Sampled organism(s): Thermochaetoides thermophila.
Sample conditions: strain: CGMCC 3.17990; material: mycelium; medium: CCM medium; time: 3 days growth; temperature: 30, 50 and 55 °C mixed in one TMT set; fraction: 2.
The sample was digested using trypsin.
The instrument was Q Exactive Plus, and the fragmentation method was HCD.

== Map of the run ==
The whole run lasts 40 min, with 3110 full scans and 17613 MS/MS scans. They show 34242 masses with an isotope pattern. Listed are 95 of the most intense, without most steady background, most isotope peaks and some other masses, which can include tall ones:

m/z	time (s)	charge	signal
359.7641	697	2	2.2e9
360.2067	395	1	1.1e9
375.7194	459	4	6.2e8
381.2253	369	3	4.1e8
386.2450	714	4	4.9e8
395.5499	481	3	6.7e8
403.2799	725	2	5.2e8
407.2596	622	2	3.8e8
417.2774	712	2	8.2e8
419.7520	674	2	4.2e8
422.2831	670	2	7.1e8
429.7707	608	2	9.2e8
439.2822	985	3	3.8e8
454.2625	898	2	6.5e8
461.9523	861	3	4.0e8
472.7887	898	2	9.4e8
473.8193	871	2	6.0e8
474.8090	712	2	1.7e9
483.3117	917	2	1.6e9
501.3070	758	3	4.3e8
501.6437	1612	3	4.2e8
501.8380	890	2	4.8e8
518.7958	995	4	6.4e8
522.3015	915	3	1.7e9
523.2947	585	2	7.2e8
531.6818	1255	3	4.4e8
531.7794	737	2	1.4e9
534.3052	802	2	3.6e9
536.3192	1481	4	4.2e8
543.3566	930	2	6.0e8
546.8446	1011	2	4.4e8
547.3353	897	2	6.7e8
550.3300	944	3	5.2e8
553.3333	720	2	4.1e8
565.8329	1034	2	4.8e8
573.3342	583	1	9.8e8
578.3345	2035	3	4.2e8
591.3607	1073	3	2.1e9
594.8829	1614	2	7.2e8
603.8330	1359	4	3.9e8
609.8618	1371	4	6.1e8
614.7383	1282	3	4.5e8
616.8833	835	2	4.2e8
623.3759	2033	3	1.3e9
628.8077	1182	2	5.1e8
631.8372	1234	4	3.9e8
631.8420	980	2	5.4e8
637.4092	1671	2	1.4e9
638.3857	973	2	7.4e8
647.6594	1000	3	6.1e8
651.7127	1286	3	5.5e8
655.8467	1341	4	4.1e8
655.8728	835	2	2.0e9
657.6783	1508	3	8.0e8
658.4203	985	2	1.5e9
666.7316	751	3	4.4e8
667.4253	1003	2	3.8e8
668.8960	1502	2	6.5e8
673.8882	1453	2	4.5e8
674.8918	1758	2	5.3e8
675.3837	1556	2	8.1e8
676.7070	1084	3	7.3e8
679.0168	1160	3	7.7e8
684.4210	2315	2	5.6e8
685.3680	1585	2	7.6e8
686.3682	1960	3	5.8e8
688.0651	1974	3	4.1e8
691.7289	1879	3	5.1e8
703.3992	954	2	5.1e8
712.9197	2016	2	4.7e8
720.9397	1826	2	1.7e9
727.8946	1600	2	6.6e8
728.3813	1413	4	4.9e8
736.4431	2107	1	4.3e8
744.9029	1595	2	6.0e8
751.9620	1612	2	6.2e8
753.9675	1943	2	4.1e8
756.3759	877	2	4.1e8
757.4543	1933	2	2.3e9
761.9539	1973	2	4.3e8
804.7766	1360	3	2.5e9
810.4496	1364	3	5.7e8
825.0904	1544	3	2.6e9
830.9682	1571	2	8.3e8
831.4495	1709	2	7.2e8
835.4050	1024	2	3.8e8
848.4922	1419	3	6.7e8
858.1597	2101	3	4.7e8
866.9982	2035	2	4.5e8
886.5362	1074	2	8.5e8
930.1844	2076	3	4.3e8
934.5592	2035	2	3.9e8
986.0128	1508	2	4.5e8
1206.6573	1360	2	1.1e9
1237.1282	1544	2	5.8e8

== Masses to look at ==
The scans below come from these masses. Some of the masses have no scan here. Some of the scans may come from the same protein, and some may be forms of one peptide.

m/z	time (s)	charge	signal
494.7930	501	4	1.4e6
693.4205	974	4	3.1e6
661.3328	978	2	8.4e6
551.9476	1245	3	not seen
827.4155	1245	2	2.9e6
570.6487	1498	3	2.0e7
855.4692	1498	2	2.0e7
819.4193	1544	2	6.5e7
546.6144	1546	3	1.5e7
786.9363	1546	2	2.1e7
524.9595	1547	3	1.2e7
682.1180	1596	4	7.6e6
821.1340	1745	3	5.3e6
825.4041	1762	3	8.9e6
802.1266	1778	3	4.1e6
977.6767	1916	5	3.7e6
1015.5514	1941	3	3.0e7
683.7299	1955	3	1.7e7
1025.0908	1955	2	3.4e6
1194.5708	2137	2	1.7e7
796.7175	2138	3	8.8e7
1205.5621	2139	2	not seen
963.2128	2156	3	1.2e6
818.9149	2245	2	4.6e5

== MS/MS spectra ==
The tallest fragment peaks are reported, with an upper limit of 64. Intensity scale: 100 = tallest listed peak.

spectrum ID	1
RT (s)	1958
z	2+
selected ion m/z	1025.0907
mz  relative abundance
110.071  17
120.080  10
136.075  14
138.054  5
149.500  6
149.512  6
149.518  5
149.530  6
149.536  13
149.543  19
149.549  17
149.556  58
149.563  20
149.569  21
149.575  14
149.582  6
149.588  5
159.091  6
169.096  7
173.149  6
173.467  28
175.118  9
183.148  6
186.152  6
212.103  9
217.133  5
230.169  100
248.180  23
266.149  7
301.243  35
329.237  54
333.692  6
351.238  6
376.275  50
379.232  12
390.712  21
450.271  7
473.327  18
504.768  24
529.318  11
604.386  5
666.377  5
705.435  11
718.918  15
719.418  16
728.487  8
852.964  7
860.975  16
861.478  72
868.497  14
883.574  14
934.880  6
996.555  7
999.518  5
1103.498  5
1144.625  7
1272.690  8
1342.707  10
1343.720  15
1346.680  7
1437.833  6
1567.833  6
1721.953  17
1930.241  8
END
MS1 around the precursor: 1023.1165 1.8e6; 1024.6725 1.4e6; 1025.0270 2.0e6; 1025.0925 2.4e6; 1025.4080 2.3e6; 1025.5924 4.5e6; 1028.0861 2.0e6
Call: [TMT6plex]-VPPAIAQFQYTLDK[TMT6plex] (very high, 99%)
From: 60S ribosomal protein L8 (CTHT_0042550, G0SAJ9, Chaetomium thermophilum)
Peak assignments: {"whole tag": 230.17, "b1": 329.24, "y1": 376.28, "a1": 301.24, "y13^2": 860.98, "y9 isotope": 1343.72, "y5": 868.50, "Y immonium": 136.08, "internal-PPAI": 379.23, "y4": 705.44, "F immonium": 120.08, "y9": 1342.71, "internal-PPA": 266.15, "internal-PPAIA": 450.27, "y6": 996.56, "y3": 604.39}

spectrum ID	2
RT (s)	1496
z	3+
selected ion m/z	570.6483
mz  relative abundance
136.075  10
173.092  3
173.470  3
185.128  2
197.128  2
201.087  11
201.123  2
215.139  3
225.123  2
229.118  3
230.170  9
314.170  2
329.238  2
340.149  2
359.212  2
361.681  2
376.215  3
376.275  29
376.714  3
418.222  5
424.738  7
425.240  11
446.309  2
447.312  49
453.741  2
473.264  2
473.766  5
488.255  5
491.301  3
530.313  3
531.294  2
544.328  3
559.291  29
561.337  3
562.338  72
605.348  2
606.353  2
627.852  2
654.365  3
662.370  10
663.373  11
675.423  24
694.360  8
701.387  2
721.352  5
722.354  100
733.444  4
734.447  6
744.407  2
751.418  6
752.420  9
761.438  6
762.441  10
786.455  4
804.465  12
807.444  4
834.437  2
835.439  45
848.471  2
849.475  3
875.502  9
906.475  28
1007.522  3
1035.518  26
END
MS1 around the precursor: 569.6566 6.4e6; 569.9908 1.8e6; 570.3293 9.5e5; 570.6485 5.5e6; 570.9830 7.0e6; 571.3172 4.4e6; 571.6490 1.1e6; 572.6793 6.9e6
Call: [TMT6plex]-EEAYIAELDAK[TMT6plex] (very high, 99%)
From: ATP citrate synthase (CTHT_0015970, G0S248, Chaetomium thermophilum)
Peak assignments: {"b4": 722.35, "y3": 562.34, "y2": 447.31, "b5": 835.44, "b3": 559.29, "y1": 376.28, "b6": 906.48, "b7": 1035.52, "y4": 675.42, "y5": 804.47, "internal-EA": 201.09, "Y immonium": 136.08, "whole tag": 230.17, "y6": 875.50, "a4": 694.36, "b2": 488.26, "a5": 807.44, "y5-18": 786.46, "internal-EA-28": 173.09, "y3-18": 544.33, "internal-LD": 229.12, "a7": 1007.52, "internal-IAE": 314.17, "internal-LD-28": 201.12, "internal-IA": 185.13, "a3": 531.29, "b1": 359.21}
Further peaks fit a co-eluting peptide: [TMT6plex]-VFEGVPPPYDK[TMT6plex] (3+, m/z 569.32): y2 491.30, b3 605.35, y3 654.37, b4 662.37, y4 751.42, b5 761.44, y5 848.47

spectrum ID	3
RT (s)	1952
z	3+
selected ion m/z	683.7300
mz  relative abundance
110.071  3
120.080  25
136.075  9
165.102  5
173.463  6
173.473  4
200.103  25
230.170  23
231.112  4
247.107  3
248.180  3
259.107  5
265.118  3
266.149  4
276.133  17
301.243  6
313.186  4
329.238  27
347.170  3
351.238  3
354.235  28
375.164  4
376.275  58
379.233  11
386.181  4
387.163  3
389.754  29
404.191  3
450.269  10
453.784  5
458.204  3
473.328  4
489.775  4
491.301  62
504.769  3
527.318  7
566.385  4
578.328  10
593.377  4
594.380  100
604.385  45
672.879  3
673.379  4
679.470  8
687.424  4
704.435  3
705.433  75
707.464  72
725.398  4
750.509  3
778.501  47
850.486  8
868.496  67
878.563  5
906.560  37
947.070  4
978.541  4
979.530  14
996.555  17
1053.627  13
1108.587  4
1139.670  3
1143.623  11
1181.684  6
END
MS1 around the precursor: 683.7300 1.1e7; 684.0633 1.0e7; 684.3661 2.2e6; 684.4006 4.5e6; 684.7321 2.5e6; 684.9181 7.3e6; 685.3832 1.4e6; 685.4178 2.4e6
The same neutral mass as scan 1, at another charge and at about the same time. The peaks in common include that scan's b1, y1, y3, y4, y5 and y6.
Call: [TMT6plex]-VPPAIAQFQYTLDK[TMT6plex] (very high, 99%)
From: 60S ribosomal protein L8 (CTHT_0042550, G0SAJ9, Chaetomium thermophilum)
Peak assignments: {"b4": 594.38, "y4": 705.43, "b5": 707.46, "y5": 868.50, "y2": 491.30, "y1": 376.28, "b6": 778.50, "y3": 604.39, "b7": 906.56, "b1": 329.24, "internal-AQ": 200.10, "F immonium": 120.08, "whole tag": 230.17, "y6": 996.56, "internal-QF": 276.13, "y6-17": 979.53, "b8": 1053.63, "internal-PPAI": 379.23, "y7": 1143.62, "internal-PPAIAQ": 578.33, "internal-PPAIA": 450.27, "Y immonium": 136.08, "a5": 679.47, "y5-18": 850.49, "a1": 301.24, "b9": 1181.68, "a7": 878.56, "a4": 566.39, "y6-18^2": 489.78, "internal-IAQ": 313.19, "internal-PPA": 266.15, "y6-18": 978.54, "y4-18": 687.42, "internal-YT-18": 247.11, "internal-AQF": 347.17, "a6": 750.51, "internal-YT": 265.12, "internal-QFQ": 404.19}

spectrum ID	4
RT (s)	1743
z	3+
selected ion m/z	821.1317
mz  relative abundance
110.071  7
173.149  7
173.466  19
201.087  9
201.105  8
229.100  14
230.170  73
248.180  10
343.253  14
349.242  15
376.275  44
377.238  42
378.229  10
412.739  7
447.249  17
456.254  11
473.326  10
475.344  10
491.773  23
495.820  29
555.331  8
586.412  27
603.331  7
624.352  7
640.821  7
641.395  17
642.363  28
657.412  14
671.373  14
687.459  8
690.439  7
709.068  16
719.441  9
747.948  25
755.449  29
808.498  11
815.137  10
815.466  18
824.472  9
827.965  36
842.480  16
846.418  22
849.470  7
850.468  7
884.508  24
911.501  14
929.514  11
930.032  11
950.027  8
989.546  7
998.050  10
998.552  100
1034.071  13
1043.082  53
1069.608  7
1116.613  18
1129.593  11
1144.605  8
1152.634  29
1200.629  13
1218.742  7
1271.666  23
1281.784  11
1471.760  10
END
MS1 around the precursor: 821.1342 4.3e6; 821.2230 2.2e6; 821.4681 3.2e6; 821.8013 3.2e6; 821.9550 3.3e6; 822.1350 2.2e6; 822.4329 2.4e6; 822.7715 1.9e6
Call: [TMT6plex]-FPEGADINAVLDK[TMT6plex]AE[Carbamidomethyl]K[TMT6plex] (low, 40%)
From: ATP citrate synthase (CTHT_0015970, G0S248, Chaetomium thermophilum), if the peptide is right
Peak assignments: {"whole tag": 230.17, "y15^2": 1043.08, "y1": 376.28, "b1": 377.24, "y4^2": 495.82, "b6": 846.42, "precursor-17^3": 815.47, "a1": 349.24, "internal-LDK[TMT6plex]A": 657.41, "y15-18^2": 1034.07, "y13^2": 930.03, "y10^2": 808.50, "precursor-18^3": 815.14, "b12": 1471.76, "y6": 1218.74, "b3": 603.33}

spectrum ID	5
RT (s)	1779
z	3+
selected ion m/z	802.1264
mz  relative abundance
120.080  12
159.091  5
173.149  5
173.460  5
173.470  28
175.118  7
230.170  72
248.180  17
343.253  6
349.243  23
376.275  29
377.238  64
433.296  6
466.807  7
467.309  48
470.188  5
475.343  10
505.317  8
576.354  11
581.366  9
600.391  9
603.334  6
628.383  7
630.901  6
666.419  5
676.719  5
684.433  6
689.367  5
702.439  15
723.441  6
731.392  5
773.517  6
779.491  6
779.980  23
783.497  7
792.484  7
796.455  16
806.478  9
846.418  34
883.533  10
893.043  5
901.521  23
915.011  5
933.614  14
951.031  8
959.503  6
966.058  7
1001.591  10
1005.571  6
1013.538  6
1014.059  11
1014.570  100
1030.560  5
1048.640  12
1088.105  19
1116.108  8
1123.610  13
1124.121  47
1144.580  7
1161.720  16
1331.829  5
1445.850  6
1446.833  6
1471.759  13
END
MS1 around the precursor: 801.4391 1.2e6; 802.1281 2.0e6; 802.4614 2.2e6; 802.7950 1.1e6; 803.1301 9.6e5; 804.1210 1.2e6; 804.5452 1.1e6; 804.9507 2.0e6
Call: [TMT6plex]-FPEGADINAVLDK[TMT6plex]AEK[TMT6plex] (very high, 99%)
From: ATP citrate synthase (CTHT_0015970, G0S248, Chaetomium thermophilum)
Peak assignments: {"y15^2": 1014.57, "whole tag": 230.17, "b1": 377.24, "y4^2": 467.31, "b6": 846.42, "y1": 376.28, "y13^2": 901.52, "y10^2": 779.98, "a1": 349.24, "precursor-17^3": 796.46, "y6": 1161.72, "y4": 933.61, "b12": 1471.76, "y5": 1048.64, "F immonium": 120.08, "y3": 576.35, "y6^2": 581.37, "y2": 505.32, "b9": 1144.58, "b7": 959.50, "y9^2": 723.44, "b3": 603.33, "y7^2": 630.90, "y15-18^2": 1005.57, "internal-PEGAD": 470.19, "b5": 731.39, "y8^2": 666.42, "b13^2": 915.01, "y8": 1331.83, "y15^3": 676.72}

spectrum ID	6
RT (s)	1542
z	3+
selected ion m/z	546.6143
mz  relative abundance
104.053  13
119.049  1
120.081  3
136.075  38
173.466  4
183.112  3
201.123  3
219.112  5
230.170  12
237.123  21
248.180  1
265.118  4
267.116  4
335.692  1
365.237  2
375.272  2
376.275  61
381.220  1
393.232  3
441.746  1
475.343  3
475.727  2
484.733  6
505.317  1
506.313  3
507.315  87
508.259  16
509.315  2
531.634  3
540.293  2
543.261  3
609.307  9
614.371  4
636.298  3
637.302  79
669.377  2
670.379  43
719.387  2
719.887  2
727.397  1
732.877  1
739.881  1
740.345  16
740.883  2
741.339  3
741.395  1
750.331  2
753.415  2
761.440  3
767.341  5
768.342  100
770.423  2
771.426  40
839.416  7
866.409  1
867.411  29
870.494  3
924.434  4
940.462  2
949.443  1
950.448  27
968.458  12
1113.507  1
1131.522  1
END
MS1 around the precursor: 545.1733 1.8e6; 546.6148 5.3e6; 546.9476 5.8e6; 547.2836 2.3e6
Call: [TMT6plex]-YDEMVTYMK[TMT6plex] (very high, 99%)
From: 14-3-3 domain-containing protein (CTHT_0054160, G0SBN0, Chaetomium thermophilum)
Peak assignments: {"b4": 768.34, "y2": 507.32, "b3": 637.30, "y1": 376.28, "y3": 670.38, "y4": 771.43, "Y immonium": 136.08, "b5": 867.41, "b6-18": 950.45, "internal-TY-28": 237.12, "b2": 508.26, "a4": 740.35, "M immonium": 104.05, "whole tag": 230.17, "b6": 968.46, "a3": 609.31, "a5": 839.42, "internal-TY": 265.12, "y5": 870.49, "internal-VT-18": 183.11, "internal-VT": 201.12, "b1": 393.23, "a6": 940.46, "y4-18": 753.42, "a1": 365.24, "b4-18": 750.33, "b7": 1131.52, "b7-18": 1113.51, "y3^2": 335.69}

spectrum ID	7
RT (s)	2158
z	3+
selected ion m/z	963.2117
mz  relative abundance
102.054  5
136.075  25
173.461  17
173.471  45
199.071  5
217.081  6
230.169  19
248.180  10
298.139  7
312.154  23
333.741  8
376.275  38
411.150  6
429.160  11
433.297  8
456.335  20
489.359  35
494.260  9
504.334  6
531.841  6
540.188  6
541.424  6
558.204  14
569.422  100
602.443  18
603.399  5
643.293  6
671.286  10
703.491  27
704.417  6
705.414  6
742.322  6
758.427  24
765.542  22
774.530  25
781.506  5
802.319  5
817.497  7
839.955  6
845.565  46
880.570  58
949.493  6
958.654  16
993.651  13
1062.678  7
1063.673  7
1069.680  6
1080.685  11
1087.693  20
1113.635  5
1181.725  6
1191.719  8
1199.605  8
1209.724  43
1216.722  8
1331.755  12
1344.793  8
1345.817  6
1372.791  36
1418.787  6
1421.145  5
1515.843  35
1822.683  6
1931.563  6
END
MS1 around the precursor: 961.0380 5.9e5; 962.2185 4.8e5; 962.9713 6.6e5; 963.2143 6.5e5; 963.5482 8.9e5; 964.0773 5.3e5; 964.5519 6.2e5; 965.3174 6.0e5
Call: [TMT6plex]-LLIPVDLSEYPSN[Deamidated]EEIAATLLK[TMT6plex] (very high, 98%)
From: ATP citrate synthase (CTHT_0015970, G0S248, Chaetomium thermophilum)
Peak assignments: {"b3": 569.42, "b6": 880.57, "y6": 845.57, "b9": 1209.72, "y1": 376.28, "b10": 1372.79, "y12": 1515.84, "y2": 489.36, "y4": 703.49, "y5": 774.53, "Y immonium": 136.08, "y12^2": 758.43, "internal-PVD": 312.15, "b5": 765.54, "y8": 1087.69, "b2": 456.34, "whole tag": 230.17, "y3": 602.44, "y7": 958.65, "internal-PSN[Deamidated]EE": 558.20, "b7": 993.65, "y10": 1331.76, "internal-PSN[Deamidated]E": 429.16, "b8": 1080.69, "internal-PSN[Deamidated]EEI": 671.29, "a10": 1344.79, "b9-18": 1191.72, "y9": 1216.72, "b8-18 isotope": 1063.67, "b8-18": 1062.68, "internal-SE": 217.08, "y11": 1418.79, "y13^2": 839.96, "y8-18": 1069.68, "a3": 541.42, "a9": 1181.73, "E immonium": 102.05, "internal-SE-18": 199.07}

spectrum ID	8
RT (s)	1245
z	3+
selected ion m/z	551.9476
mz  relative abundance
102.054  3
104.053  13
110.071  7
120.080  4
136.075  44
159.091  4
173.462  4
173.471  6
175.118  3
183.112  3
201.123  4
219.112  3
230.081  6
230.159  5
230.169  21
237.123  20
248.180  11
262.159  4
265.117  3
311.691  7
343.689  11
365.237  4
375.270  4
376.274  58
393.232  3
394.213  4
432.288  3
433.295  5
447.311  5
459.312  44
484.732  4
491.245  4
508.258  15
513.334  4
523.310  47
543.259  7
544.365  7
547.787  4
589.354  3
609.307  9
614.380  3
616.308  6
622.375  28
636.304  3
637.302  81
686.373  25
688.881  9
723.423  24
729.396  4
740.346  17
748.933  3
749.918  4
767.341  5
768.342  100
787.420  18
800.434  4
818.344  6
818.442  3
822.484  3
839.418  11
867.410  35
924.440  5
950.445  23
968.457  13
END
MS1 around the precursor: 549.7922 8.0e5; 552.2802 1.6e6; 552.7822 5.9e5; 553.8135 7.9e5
Against scan 6, this peptide measures about 16.00 Da heavier. Recurring here: that scan's b1, b2, b3, b4, b5, b6 and y1. Moved by the same mass, divided by the ion's charge: that scan's y2 to 523.31, y3 to 686.37, y3^2 to 343.69, y4 to 787.42.
Call: [TMT6plex]-YDEMVTYM[Oxidation]K[TMT6plex] (very high, 99%)
From: 14-3-3 domain-containing protein (CTHT_0054160, G0SBN0, Chaetomium thermophilum)
Peak assignments: {"b4": 768.34, "b3": 637.30, "y1": 376.27, "y2": 523.31, "Y immonium": 136.08, "y2-64": 459.31, "b5": 867.41, "y3-64": 622.38, "y3": 686.37, "y4-64": 723.42, "b6-18": 950.45, "whole tag": 230.17, "internal-TY-28": 237.12, "y4": 787.42, "a4": 740.35, "b2": 508.26, "M immonium": 104.05, "b6": 968.46, "y3^2": 343.69, "a5": 839.42, "a3": 609.31, "y3-64^2": 311.69, "y2-64^2": 230.16, "internal-VT": 201.12, "a1": 365.24, "y2^2": 262.16, "y4^2": 394.21, "b1": 393.23, "E immonium": 102.05, "internal-TY": 265.12, "internal-VT-18": 183.11, "y5-64": 822.48}

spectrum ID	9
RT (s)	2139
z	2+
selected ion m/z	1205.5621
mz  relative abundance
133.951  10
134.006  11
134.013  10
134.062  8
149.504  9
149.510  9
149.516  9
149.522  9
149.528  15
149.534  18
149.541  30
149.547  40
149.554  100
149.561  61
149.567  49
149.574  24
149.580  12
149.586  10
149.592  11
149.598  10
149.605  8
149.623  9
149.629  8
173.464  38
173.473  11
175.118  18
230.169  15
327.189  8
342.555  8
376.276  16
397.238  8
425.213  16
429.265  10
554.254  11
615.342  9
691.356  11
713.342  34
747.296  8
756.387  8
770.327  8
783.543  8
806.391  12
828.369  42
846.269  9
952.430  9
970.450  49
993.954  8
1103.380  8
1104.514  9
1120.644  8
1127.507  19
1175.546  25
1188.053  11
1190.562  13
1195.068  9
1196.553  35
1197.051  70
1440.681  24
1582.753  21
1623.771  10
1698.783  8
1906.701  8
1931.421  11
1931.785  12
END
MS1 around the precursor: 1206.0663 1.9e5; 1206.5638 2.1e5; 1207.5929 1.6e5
Call: [TMT6plex]-QAFDDAIAELDSLSEESYR with a sodium ion in place of a proton (+21.982 Da) (unlocalised) (low, 40%)
From: 14-3-3 domain-containing protein (CTHT_0054160, G0SBN0, Chaetomium thermophilum), if the peptide is right
Peak assignments: {"precursor-17^2": 1197.05, "y8": 970.45, "b5": 828.37, "precursor-18^2": 1196.55, "b4": 713.34, "b11": 1440.68, "y14": 1582.75, "y1": 175.12, "y3": 425.21, "whole tag": 230.17, "y4": 554.25, "b13-17": 1623.77, "b2": 429.27, "y8-18": 952.43, "y6": 770.33}

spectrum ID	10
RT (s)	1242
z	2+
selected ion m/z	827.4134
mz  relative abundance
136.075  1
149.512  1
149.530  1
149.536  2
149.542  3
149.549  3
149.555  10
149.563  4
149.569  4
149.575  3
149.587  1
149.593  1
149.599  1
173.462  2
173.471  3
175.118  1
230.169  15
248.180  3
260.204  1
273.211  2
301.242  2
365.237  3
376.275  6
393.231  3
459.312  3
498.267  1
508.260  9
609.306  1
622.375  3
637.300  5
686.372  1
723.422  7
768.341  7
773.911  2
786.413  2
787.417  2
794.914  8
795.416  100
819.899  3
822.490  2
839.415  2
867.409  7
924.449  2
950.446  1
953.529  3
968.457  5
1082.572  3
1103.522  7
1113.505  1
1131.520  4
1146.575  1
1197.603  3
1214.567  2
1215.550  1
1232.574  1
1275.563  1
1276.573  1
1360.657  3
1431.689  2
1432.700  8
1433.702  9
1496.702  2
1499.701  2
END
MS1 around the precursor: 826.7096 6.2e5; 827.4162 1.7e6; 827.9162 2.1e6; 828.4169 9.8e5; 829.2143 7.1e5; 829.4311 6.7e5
Same neutral mass as scan 8, at another charge and at about the same time. Recurring here: scan 8's b2, b3, b4, b5, b6, y1, y3 and y4.
Call: [TMT6plex]-YDEMVTYM[Oxidation]K[TMT6plex] (very high, 99%)
From: 14-3-3 domain-containing protein (CTHT_0054160, G0SBN0, Chaetomium thermophilum)
Peak assignments: {"precursor-64^2": 795.42, "whole tag": 230.17, "b2": 508.26, "b5": 867.41, "a7": 1103.52, "b4": 768.34, "y4-64": 723.42, "y1": 376.28, "b6": 968.46, "b3": 637.30, "b7": 1131.52, "y8-64": 1197.60, "y7-64": 1082.57, "y2-64": 459.31, "y6-64": 953.53, "y3-64": 622.38, "b1": 393.23, "a1": 365.24, "a5": 839.42, "y5-64": 822.49, "y4": 787.42, "b7-18": 1113.51, "a3": 609.31, "y3": 686.37, "b6-18": 950.45, "Y immonium": 136.08, "y7": 1146.58}

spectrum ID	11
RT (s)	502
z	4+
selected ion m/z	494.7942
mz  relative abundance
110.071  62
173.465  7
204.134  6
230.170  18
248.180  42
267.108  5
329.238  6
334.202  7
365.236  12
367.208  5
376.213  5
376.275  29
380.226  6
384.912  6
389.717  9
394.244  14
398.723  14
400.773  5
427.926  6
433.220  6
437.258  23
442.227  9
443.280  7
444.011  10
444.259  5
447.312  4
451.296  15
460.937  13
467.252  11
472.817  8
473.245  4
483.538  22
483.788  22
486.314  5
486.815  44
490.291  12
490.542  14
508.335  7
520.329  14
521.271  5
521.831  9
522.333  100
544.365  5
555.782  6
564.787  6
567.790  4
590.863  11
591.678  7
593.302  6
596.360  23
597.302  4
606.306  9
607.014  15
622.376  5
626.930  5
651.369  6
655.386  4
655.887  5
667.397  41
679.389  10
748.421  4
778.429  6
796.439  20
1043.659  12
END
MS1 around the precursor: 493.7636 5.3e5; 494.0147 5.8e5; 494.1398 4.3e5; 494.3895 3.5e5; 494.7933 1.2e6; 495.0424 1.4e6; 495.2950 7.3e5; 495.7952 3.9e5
Call: not identified

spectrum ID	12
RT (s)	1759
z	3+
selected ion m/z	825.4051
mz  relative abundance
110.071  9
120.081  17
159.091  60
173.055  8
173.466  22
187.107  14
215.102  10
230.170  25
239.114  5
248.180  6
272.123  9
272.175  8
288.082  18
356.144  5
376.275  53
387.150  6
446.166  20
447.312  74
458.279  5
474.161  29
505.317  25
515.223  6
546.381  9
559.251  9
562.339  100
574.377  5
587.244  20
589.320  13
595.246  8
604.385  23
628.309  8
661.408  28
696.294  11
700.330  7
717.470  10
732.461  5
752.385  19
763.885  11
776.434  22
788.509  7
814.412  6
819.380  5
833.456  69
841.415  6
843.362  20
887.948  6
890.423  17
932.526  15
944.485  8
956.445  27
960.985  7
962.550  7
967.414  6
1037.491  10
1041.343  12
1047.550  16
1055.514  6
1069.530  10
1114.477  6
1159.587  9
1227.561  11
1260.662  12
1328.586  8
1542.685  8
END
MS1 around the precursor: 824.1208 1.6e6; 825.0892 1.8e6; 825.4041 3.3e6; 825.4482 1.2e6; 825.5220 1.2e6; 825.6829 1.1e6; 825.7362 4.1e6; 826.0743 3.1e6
Call: DGDWILFTHEGGVDVGDVDAK[TMT6plex] (very high, 99%)
From: ATP citrate synthase (CTHT_0015970, G0S248, Chaetomium thermophilum)
Peak assignments: {"y3": 562.34, "y2": 447.31, "y6": 833.46, "W immonium": 159.09, "y1": 376.28, "b4": 474.16, "y4": 661.41, "whole tag": 230.17, "y5": 776.43, "b5": 587.24, "a4": 446.17, "b3": 288.08, "F immonium": 120.08, "y8": 1047.55, "y7": 932.53, "internal-VD-28": 187.11, "y11": 1260.66, "y13^2": 763.89, "internal-VD": 215.10, "H immonium": 110.07, "a5": 559.25, "internal-GVD": 272.12, "b2": 173.06, "y16^2": 944.49, "b12": 1328.59, "b14": 1542.69, "b6": 700.33, "y14^2": 814.41, "internal-DVGD": 387.15, "internal-FTHE": 515.22, "y15^2": 887.95, "internal-TH": 239.11}

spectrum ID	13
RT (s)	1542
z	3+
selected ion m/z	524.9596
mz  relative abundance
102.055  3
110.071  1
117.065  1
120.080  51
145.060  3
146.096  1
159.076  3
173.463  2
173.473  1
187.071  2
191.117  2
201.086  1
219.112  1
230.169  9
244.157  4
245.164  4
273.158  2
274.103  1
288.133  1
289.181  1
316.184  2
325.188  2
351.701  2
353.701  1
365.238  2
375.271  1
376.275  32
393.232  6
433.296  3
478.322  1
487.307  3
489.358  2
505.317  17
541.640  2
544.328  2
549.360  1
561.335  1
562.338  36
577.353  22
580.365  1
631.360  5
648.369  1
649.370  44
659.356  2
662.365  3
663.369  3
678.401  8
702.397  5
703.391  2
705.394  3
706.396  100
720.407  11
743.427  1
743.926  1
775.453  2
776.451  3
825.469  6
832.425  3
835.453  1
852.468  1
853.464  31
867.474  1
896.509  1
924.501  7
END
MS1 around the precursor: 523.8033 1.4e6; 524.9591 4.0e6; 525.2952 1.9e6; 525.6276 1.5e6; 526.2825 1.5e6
Call: [TMT6plex]-YLAEFASGEK[TMT6plex] (very high, 99%)
From: 14-3-3 domain-containing protein (CTHT_0054160, G0SBN0, Chaetomium thermophilum)
Peak assignments: {"b4": 706.40, "F immonium": 120.08, "y4": 649.37, "y3": 562.34, "y1": 376.28, "b5": 853.46, "b3": 577.35, "y2": 505.32, "y5": 720.41, "whole tag": 230.17, "a4": 678.40, "b6": 924.50, "a5": 825.47, "b1": 393.23, "y4-18": 631.36, "y5-18": 702.40, "y2-18^2": 244.16, "y2-18": 487.31, "internal-SG": 145.06, "internal-AS": 159.08, "E immonium": 102.06, "internal-FA-28": 191.12, "y3-17^2": 273.16, "internal-GE": 187.07, "y5-18^2": 351.70, "a1": 365.24, "y3-18": 544.33, "y4-18^2": 316.18, "y4^2": 325.19, "internal-FA": 219.11, "a3": 549.36, "y6": 867.47, "b5-18": 835.45, "internal-SGE": 274.10, "internal-SG-28": 117.07, "a2": 478.32, "internal-AE": 201.09, "a6": 896.51}

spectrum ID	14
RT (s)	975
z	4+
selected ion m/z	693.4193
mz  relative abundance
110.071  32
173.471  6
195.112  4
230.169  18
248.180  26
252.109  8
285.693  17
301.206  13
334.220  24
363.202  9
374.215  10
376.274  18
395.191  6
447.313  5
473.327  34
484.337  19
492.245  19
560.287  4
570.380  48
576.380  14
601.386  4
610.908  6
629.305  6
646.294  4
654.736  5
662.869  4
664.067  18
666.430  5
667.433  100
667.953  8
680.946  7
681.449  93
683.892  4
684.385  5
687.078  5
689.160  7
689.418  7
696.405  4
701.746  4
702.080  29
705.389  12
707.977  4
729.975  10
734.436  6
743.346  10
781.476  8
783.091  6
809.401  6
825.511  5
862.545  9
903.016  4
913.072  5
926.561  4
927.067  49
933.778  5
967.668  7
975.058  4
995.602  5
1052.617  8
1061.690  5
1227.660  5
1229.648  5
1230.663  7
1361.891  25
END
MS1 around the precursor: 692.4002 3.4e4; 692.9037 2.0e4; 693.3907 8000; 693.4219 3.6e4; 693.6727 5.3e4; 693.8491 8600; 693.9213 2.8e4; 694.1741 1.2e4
Call: [TMT6plex]-APVIK[TMT6plex]PSPLPPPAEHNPPPK[TMT6plex] (very high, 99%)
From: ATP citrate synthase (CTHT_0015970, G0S248, Chaetomium thermophilum)
Peak assignments: {"y4": 667.43, "b9^2": 681.45, "b14^2": 927.07, "y3": 570.38, "y2": 473.33, "H immonium": 110.07, "b16^3": 702.08, "b9": 1361.89, "y4^2": 334.22, "internal-PPPAE": 492.25, "b5^2": 484.34, "whole tag": 230.17, "b15^3": 664.07, "y1": 376.27, "y3^2": 285.69, "b7^2": 576.38, "b1": 301.21, "y11^2": 705.39, "b10^2": 729.98, "b13^2": 862.55, "internal-PPPA": 363.20, "b16^2": 1052.62, "y5": 781.48, "internal-HN": 252.11, "b5": 967.67, "precursor-17^4": 689.16, "internal-PPAE": 395.19, "b17^3": 734.44, "internal-PPPAEH": 629.31, "b15^2": 995.60, "internal-PP": 195.11, "internal-PPAEHN": 646.29}

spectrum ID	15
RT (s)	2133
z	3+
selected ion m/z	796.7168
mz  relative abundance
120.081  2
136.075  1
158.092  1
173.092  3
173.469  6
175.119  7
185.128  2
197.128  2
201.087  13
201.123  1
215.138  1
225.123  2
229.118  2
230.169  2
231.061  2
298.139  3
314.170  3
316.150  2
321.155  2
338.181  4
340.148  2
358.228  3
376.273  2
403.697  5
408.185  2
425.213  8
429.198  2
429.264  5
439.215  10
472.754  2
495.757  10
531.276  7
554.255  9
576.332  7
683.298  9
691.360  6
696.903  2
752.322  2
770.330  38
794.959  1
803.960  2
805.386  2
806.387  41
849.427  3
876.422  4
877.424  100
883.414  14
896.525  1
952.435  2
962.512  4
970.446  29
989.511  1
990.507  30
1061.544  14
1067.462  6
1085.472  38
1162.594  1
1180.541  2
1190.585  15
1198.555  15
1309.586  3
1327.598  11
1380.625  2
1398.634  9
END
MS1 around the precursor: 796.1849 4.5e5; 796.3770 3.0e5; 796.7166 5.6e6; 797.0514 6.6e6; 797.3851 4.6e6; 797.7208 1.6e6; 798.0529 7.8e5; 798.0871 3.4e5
Call: [TMT6plex]-QAFDDAIAELDSLSEESYR (very high, 99%)
From: 14-3-3 domain-containing protein (CTHT_0054160, G0SBN0, Chaetomium thermophilum)
Peak assignments: {"b6": 877.42, "b5": 806.39, "y9": 1085.47, "y6": 770.33, "b7": 990.51, "y8": 970.45, "b9": 1190.59, "y10": 1198.56, "y7": 883.41, "b8": 1061.54, "internal-AE": 201.09, "y11": 1327.60, "y5": 683.30, "y12": 1398.63, "y4": 554.26, "y3": 425.21, "y1": 175.12, "b3": 576.33, "b4": 691.36, "y9-18": 1067.46, "b2": 429.26, "y2": 338.18, "a7": 962.51, "b1": 358.23, "internal-IAE": 314.17, "internal-LDS-18": 298.14, "internal-AE-28": 173.09, "y11-18": 1309.59, "a6": 849.43, "internal-AELD": 429.20, "internal-DD": 231.06, "internal-LD": 229.12, "y6-18": 752.32, "y8-18": 952.44, "internal-LDS": 316.15, "F immonium": 120.08, "y10-18": 1180.54, "whole tag": 230.17, "y12-18": 1380.63, "internal-AI": 185.13, "y3-17": 408.19, "y2-17": 321.16, "Y immonium": 136.08, "internal-SL": 201.12, "y1-17": 158.09, "a9": 1162.59}

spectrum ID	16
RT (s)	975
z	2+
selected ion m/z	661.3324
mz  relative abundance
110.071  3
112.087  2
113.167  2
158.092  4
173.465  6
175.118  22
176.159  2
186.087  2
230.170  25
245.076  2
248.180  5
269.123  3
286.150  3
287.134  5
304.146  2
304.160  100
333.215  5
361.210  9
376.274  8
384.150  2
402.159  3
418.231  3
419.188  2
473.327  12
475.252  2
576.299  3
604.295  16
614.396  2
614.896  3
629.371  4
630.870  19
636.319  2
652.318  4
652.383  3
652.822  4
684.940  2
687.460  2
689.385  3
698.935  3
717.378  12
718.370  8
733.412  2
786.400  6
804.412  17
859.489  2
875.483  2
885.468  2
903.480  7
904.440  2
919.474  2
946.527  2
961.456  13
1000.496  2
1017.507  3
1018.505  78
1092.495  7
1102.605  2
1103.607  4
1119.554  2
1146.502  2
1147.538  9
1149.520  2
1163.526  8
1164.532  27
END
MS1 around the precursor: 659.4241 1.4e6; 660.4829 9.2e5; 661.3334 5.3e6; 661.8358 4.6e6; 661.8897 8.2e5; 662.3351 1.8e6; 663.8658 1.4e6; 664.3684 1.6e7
Call: [TMT6plex]-MGGELSVDER (very high, 99%)
From: 14-3-3 domain-containing protein (CTHT_0054160, G0SBN0, Chaetomium thermophilum)
Peak assignments: {"y2": 304.16, "b8": 1018.51, "whole tag": 230.17, "y1": 175.12, "b6": 804.41, "b4": 604.30, "y9": 961.46, "b5": 717.38, "b1": 361.21, "b9": 1147.54, "y6": 718.37, "b7": 903.48, "b6-18": 786.40, "a1": 333.22, "y2-17": 287.13, "precursor-17^2": 652.82, "y1-17": 158.09, "a4": 576.30, "a5": 689.39, "b2": 418.23, "y2-18": 286.15, "y3-17": 402.16, "b7-18": 885.47, "internal-DE": 245.08, "y3": 419.19, "a7": 875.48, "y8": 904.44, "b8-18": 1000.50, "a9": 1119.55, "b3": 475.25, "R-17 immonium": 112.09}

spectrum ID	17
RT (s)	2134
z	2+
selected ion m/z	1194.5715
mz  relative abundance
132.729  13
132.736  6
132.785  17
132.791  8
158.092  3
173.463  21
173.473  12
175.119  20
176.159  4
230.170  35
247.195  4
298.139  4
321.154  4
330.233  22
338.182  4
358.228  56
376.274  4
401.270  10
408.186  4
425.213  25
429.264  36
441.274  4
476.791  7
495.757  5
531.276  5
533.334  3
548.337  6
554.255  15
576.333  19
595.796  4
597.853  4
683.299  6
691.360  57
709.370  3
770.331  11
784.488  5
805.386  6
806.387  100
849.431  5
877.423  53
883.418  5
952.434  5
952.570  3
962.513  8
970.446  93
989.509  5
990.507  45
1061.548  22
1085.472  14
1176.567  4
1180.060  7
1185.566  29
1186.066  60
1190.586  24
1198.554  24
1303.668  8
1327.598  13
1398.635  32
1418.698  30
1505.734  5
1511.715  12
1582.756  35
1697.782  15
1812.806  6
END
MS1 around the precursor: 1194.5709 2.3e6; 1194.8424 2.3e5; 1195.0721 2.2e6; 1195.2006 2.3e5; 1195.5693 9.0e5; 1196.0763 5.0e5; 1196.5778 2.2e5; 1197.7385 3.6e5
Same neutral mass as scan 15, at another charge and at about the same time. Shared peaks include scan 15's y5, y6, y7, y8, y9, y10, y11 and y12.
Call: [TMT6plex]-QAFDDAIAELDSLSEESYR (very high, 99%)
From: 14-3-3 domain-containing protein (CTHT_0054160, G0SBN0, Chaetomium thermophilum)
Peak assignments: {"b5": 806.39, "y8": 970.45, "precursor-17^2": 1186.07, "b4": 691.36, "b1": 358.23, "b6": 877.42, "b7": 990.51, "b2": 429.26, "whole tag": 230.17, "y14": 1582.76, "y12": 1398.64, "b11": 1418.70, "precursor-18^2": 1185.57, "y3": 425.21, "b9": 1190.59, "y10": 1198.55, "a1": 330.23, "b8": 1061.55, "y1": 175.12, "b3": 576.33, "y15": 1697.78, "y4": 554.26, "y9": 1085.47, "y11": 1327.60, "y13": 1511.72, "y6": 770.33, "a2": 401.27, "b10": 1303.67, "a7": 962.51, "y5": 683.30, "y16": 1812.81, "a3": 548.34, "b12": 1505.73, "y7": 883.42, "y8-18": 952.43, "a6": 849.43, "y2-17": 321.15, "y2": 338.18, "y3-17": 408.19, "y1-17": 158.09}

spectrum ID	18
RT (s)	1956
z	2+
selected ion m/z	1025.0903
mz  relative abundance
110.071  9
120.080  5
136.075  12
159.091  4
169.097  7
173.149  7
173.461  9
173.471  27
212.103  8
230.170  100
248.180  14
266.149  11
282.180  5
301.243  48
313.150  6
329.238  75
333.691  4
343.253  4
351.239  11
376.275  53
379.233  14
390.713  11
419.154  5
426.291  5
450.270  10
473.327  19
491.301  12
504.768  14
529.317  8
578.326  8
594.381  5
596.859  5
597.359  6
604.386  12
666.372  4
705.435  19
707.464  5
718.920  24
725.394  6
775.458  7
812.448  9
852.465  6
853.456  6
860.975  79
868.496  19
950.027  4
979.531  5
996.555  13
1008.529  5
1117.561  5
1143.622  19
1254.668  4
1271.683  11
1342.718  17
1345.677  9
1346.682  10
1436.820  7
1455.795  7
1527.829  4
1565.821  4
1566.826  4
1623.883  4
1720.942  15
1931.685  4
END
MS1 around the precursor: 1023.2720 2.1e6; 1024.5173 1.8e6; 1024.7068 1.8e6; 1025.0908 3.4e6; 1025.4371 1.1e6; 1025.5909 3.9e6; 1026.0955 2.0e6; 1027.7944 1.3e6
The same precursor as scan 1 and at about the same time. The peaks in common include scan 1's b1, y1, y3, y4, y5, y6, y9 and y13^2.
Call: [TMT6plex]-VPPAIAQFQYTLDK[TMT6plex] (very high, 99%)
From: 60S ribosomal protein L8 (CTHT_0042550, G0SAJ9, Chaetomium thermophilum)
Peak assignments: {"whole tag": 230.17, "y13^2": 860.98, "b1": 329.24, "y1": 376.28, "a1": 301.24, "y5": 868.50, "y7": 1143.62, "y4": 705.44, "y9": 1342.72, "y13": 1720.94, "internal-PPAI": 379.23, "y6": 996.56, "y3": 604.39, "y2": 491.30, "Y immonium": 136.08, "internal-PPA": 266.15, "y8": 1271.68, "internal-PPAIA": 450.27, "y12^2": 812.45, "internal-PPAIAQ": 578.33, "internal-PA": 169.10, "y10": 1455.80, "y13-17^2": 852.47, "y6-17": 979.53, "b2": 426.29, "b4": 594.38, "b5": 707.46, "F immonium": 120.08, "internal-PAI": 282.18, "y12": 1623.88}

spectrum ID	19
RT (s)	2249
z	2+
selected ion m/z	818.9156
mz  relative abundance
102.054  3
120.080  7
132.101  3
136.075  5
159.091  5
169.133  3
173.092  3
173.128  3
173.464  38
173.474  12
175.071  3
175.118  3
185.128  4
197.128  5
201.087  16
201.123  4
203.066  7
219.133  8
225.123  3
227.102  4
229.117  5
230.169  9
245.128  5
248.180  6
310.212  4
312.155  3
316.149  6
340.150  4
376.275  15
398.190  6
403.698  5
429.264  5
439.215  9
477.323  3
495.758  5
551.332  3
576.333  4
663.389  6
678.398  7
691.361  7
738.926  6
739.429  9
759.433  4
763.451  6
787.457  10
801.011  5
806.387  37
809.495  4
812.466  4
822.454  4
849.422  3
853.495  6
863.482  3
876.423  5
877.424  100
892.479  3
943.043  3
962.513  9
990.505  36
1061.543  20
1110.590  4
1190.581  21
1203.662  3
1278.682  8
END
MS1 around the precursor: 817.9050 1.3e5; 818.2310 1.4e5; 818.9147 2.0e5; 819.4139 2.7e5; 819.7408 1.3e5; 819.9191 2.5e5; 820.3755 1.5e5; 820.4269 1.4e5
Compared with scan 17, this peptide measures about 751.31 Da lighter. Shared peaks include scan 17's b2, b3, b4, b5, b6, b7, b8 and b9. Shifted by that mass: scan 17's y7 to 132.10 (y1 here), y8 to 219.13 (y2 here).
Call: [TMT6plex]-QAFDDAIAELDSL (very high, 99%)
From: 14-3-3 domain-containing protein (CTHT_0054160, G0SBN0, Chaetomium thermophilum)
Peak assignments: {"b6": 877.42, "b5": 806.39, "b7": 990.51, "b9": 1190.58, "b8": 1061.54, "internal-AE": 201.09, "whole tag": 230.17, "a7": 962.51, "y2": 219.13, "F immonium": 120.08, "internal-DS": 203.07, "b4": 691.36, "y3-18": 316.15, "internal-LD": 229.12, "b2": 429.26, "internal-AI": 185.13, "y2-18": 201.12, "b3": 576.33, "internal-AE-28": 173.09, "E immonium": 102.05, "a6": 849.42, "internal-DS-28": 175.07, "y1": 132.10}

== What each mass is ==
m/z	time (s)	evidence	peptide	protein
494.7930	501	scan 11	not assigned	-
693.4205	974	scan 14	[TMT6plex]-APVIK[TMT6plex]PSPLPPPAEHNPPPK[TMT6plex]	ATP citrate synthase (G0S248)
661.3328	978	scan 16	[TMT6plex]-MGGELSVDER	14-3-3 domain-containing protein (G0SBN0)
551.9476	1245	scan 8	[TMT6plex]-YDEMVTYM[Oxidation]K[TMT6plex]	14-3-3 domain-containing protein (G0SBN0)
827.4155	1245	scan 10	[TMT6plex]-YDEMVTYM[Oxidation]K[TMT6plex]	14-3-3 domain-containing protein (G0SBN0)
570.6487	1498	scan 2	[TMT6plex]-EEAYIAELDAK[TMT6plex]	ATP citrate synthase (G0S248)
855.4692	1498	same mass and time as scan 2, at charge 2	[TMT6plex]-EEAYIAELDAK[TMT6plex]	ATP citrate synthase (G0S248)
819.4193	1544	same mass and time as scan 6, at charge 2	[TMT6plex]-YDEMVTYMK[TMT6plex]	14-3-3 domain-containing protein (G0SBN0)
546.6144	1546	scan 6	[TMT6plex]-YDEMVTYMK[TMT6plex]	14-3-3 domain-containing protein (G0SBN0)
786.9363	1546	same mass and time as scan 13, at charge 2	[TMT6plex]-YLAEFASGEK[TMT6plex]	14-3-3 domain-containing protein (G0SBN0)
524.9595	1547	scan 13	[TMT6plex]-YLAEFASGEK[TMT6plex]	14-3-3 domain-containing protein (G0SBN0)
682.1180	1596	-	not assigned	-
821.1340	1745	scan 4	[TMT6plex]-FPEGADINAVLDK[TMT6plex]AE[Carbamidomethyl]K[TMT6plex] (only a guess)	ATP citrate synthase (G0S248), if the peptide is right
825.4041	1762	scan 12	DGDWILFTHEGGVDVGDVDAK[TMT6plex]	ATP citrate synthase (G0S248)
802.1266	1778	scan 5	[TMT6plex]-FPEGADINAVLDK[TMT6plex]AEK[TMT6plex]	ATP citrate synthase (G0S248)
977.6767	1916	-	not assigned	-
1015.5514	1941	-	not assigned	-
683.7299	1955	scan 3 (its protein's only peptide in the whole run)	[TMT6plex]-VPPAIAQFQYTLDK[TMT6plex]	60S ribosomal protein L8 (G0SAJ9) (rests on one peptide)
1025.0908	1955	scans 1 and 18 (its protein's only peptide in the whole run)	[TMT6plex]-VPPAIAQFQYTLDK[TMT6plex]	60S ribosomal protein L8 (G0SAJ9) (rests on one peptide)
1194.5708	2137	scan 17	[TMT6plex]-QAFDDAIAELDSLSEESYR	14-3-3 domain-containing protein (G0SBN0)
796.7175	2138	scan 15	[TMT6plex]-QAFDDAIAELDSLSEESYR	14-3-3 domain-containing protein (G0SBN0)
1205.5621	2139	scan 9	[TMT6plex]-QAFDDAIAELDSLSEESYR with a sodium ion in place of a proton (+21.982 Da); the site is not settled (only a guess)	14-3-3 domain-containing protein (G0SBN0), if the peptide is right
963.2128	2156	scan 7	[TMT6plex]-LLIPVDLSEYPSN[Deamidated]EEIAATLLK[TMT6plex]	ATP citrate synthase (G0S248)
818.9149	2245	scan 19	[TMT6plex]-QAFDDAIAELDSL	14-3-3 domain-containing protein (G0SBN0)

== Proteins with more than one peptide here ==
- Scans 2, 5, 7, 12 and 14: 5 peptides of ATP citrate synthase (CTHT_0015970, G0S248, Chaetomium thermophilum). These scans cover residues 22-41, 47-62, 147-167, 171-192 and 303-313 of its 489 residues. Scan 4 may belong here too.
- Scans 6, 8, 10, 13, 15, 16, 17 and 19: 5 peptides of 14-3-3 domain-containing protein (CTHT_0054160, G0SBN0, Chaetomium thermophilum). These scans cover residues 21-29, 34-43, 132-141 and 198-216 of its 269 residues. Scan 9 may belong here too.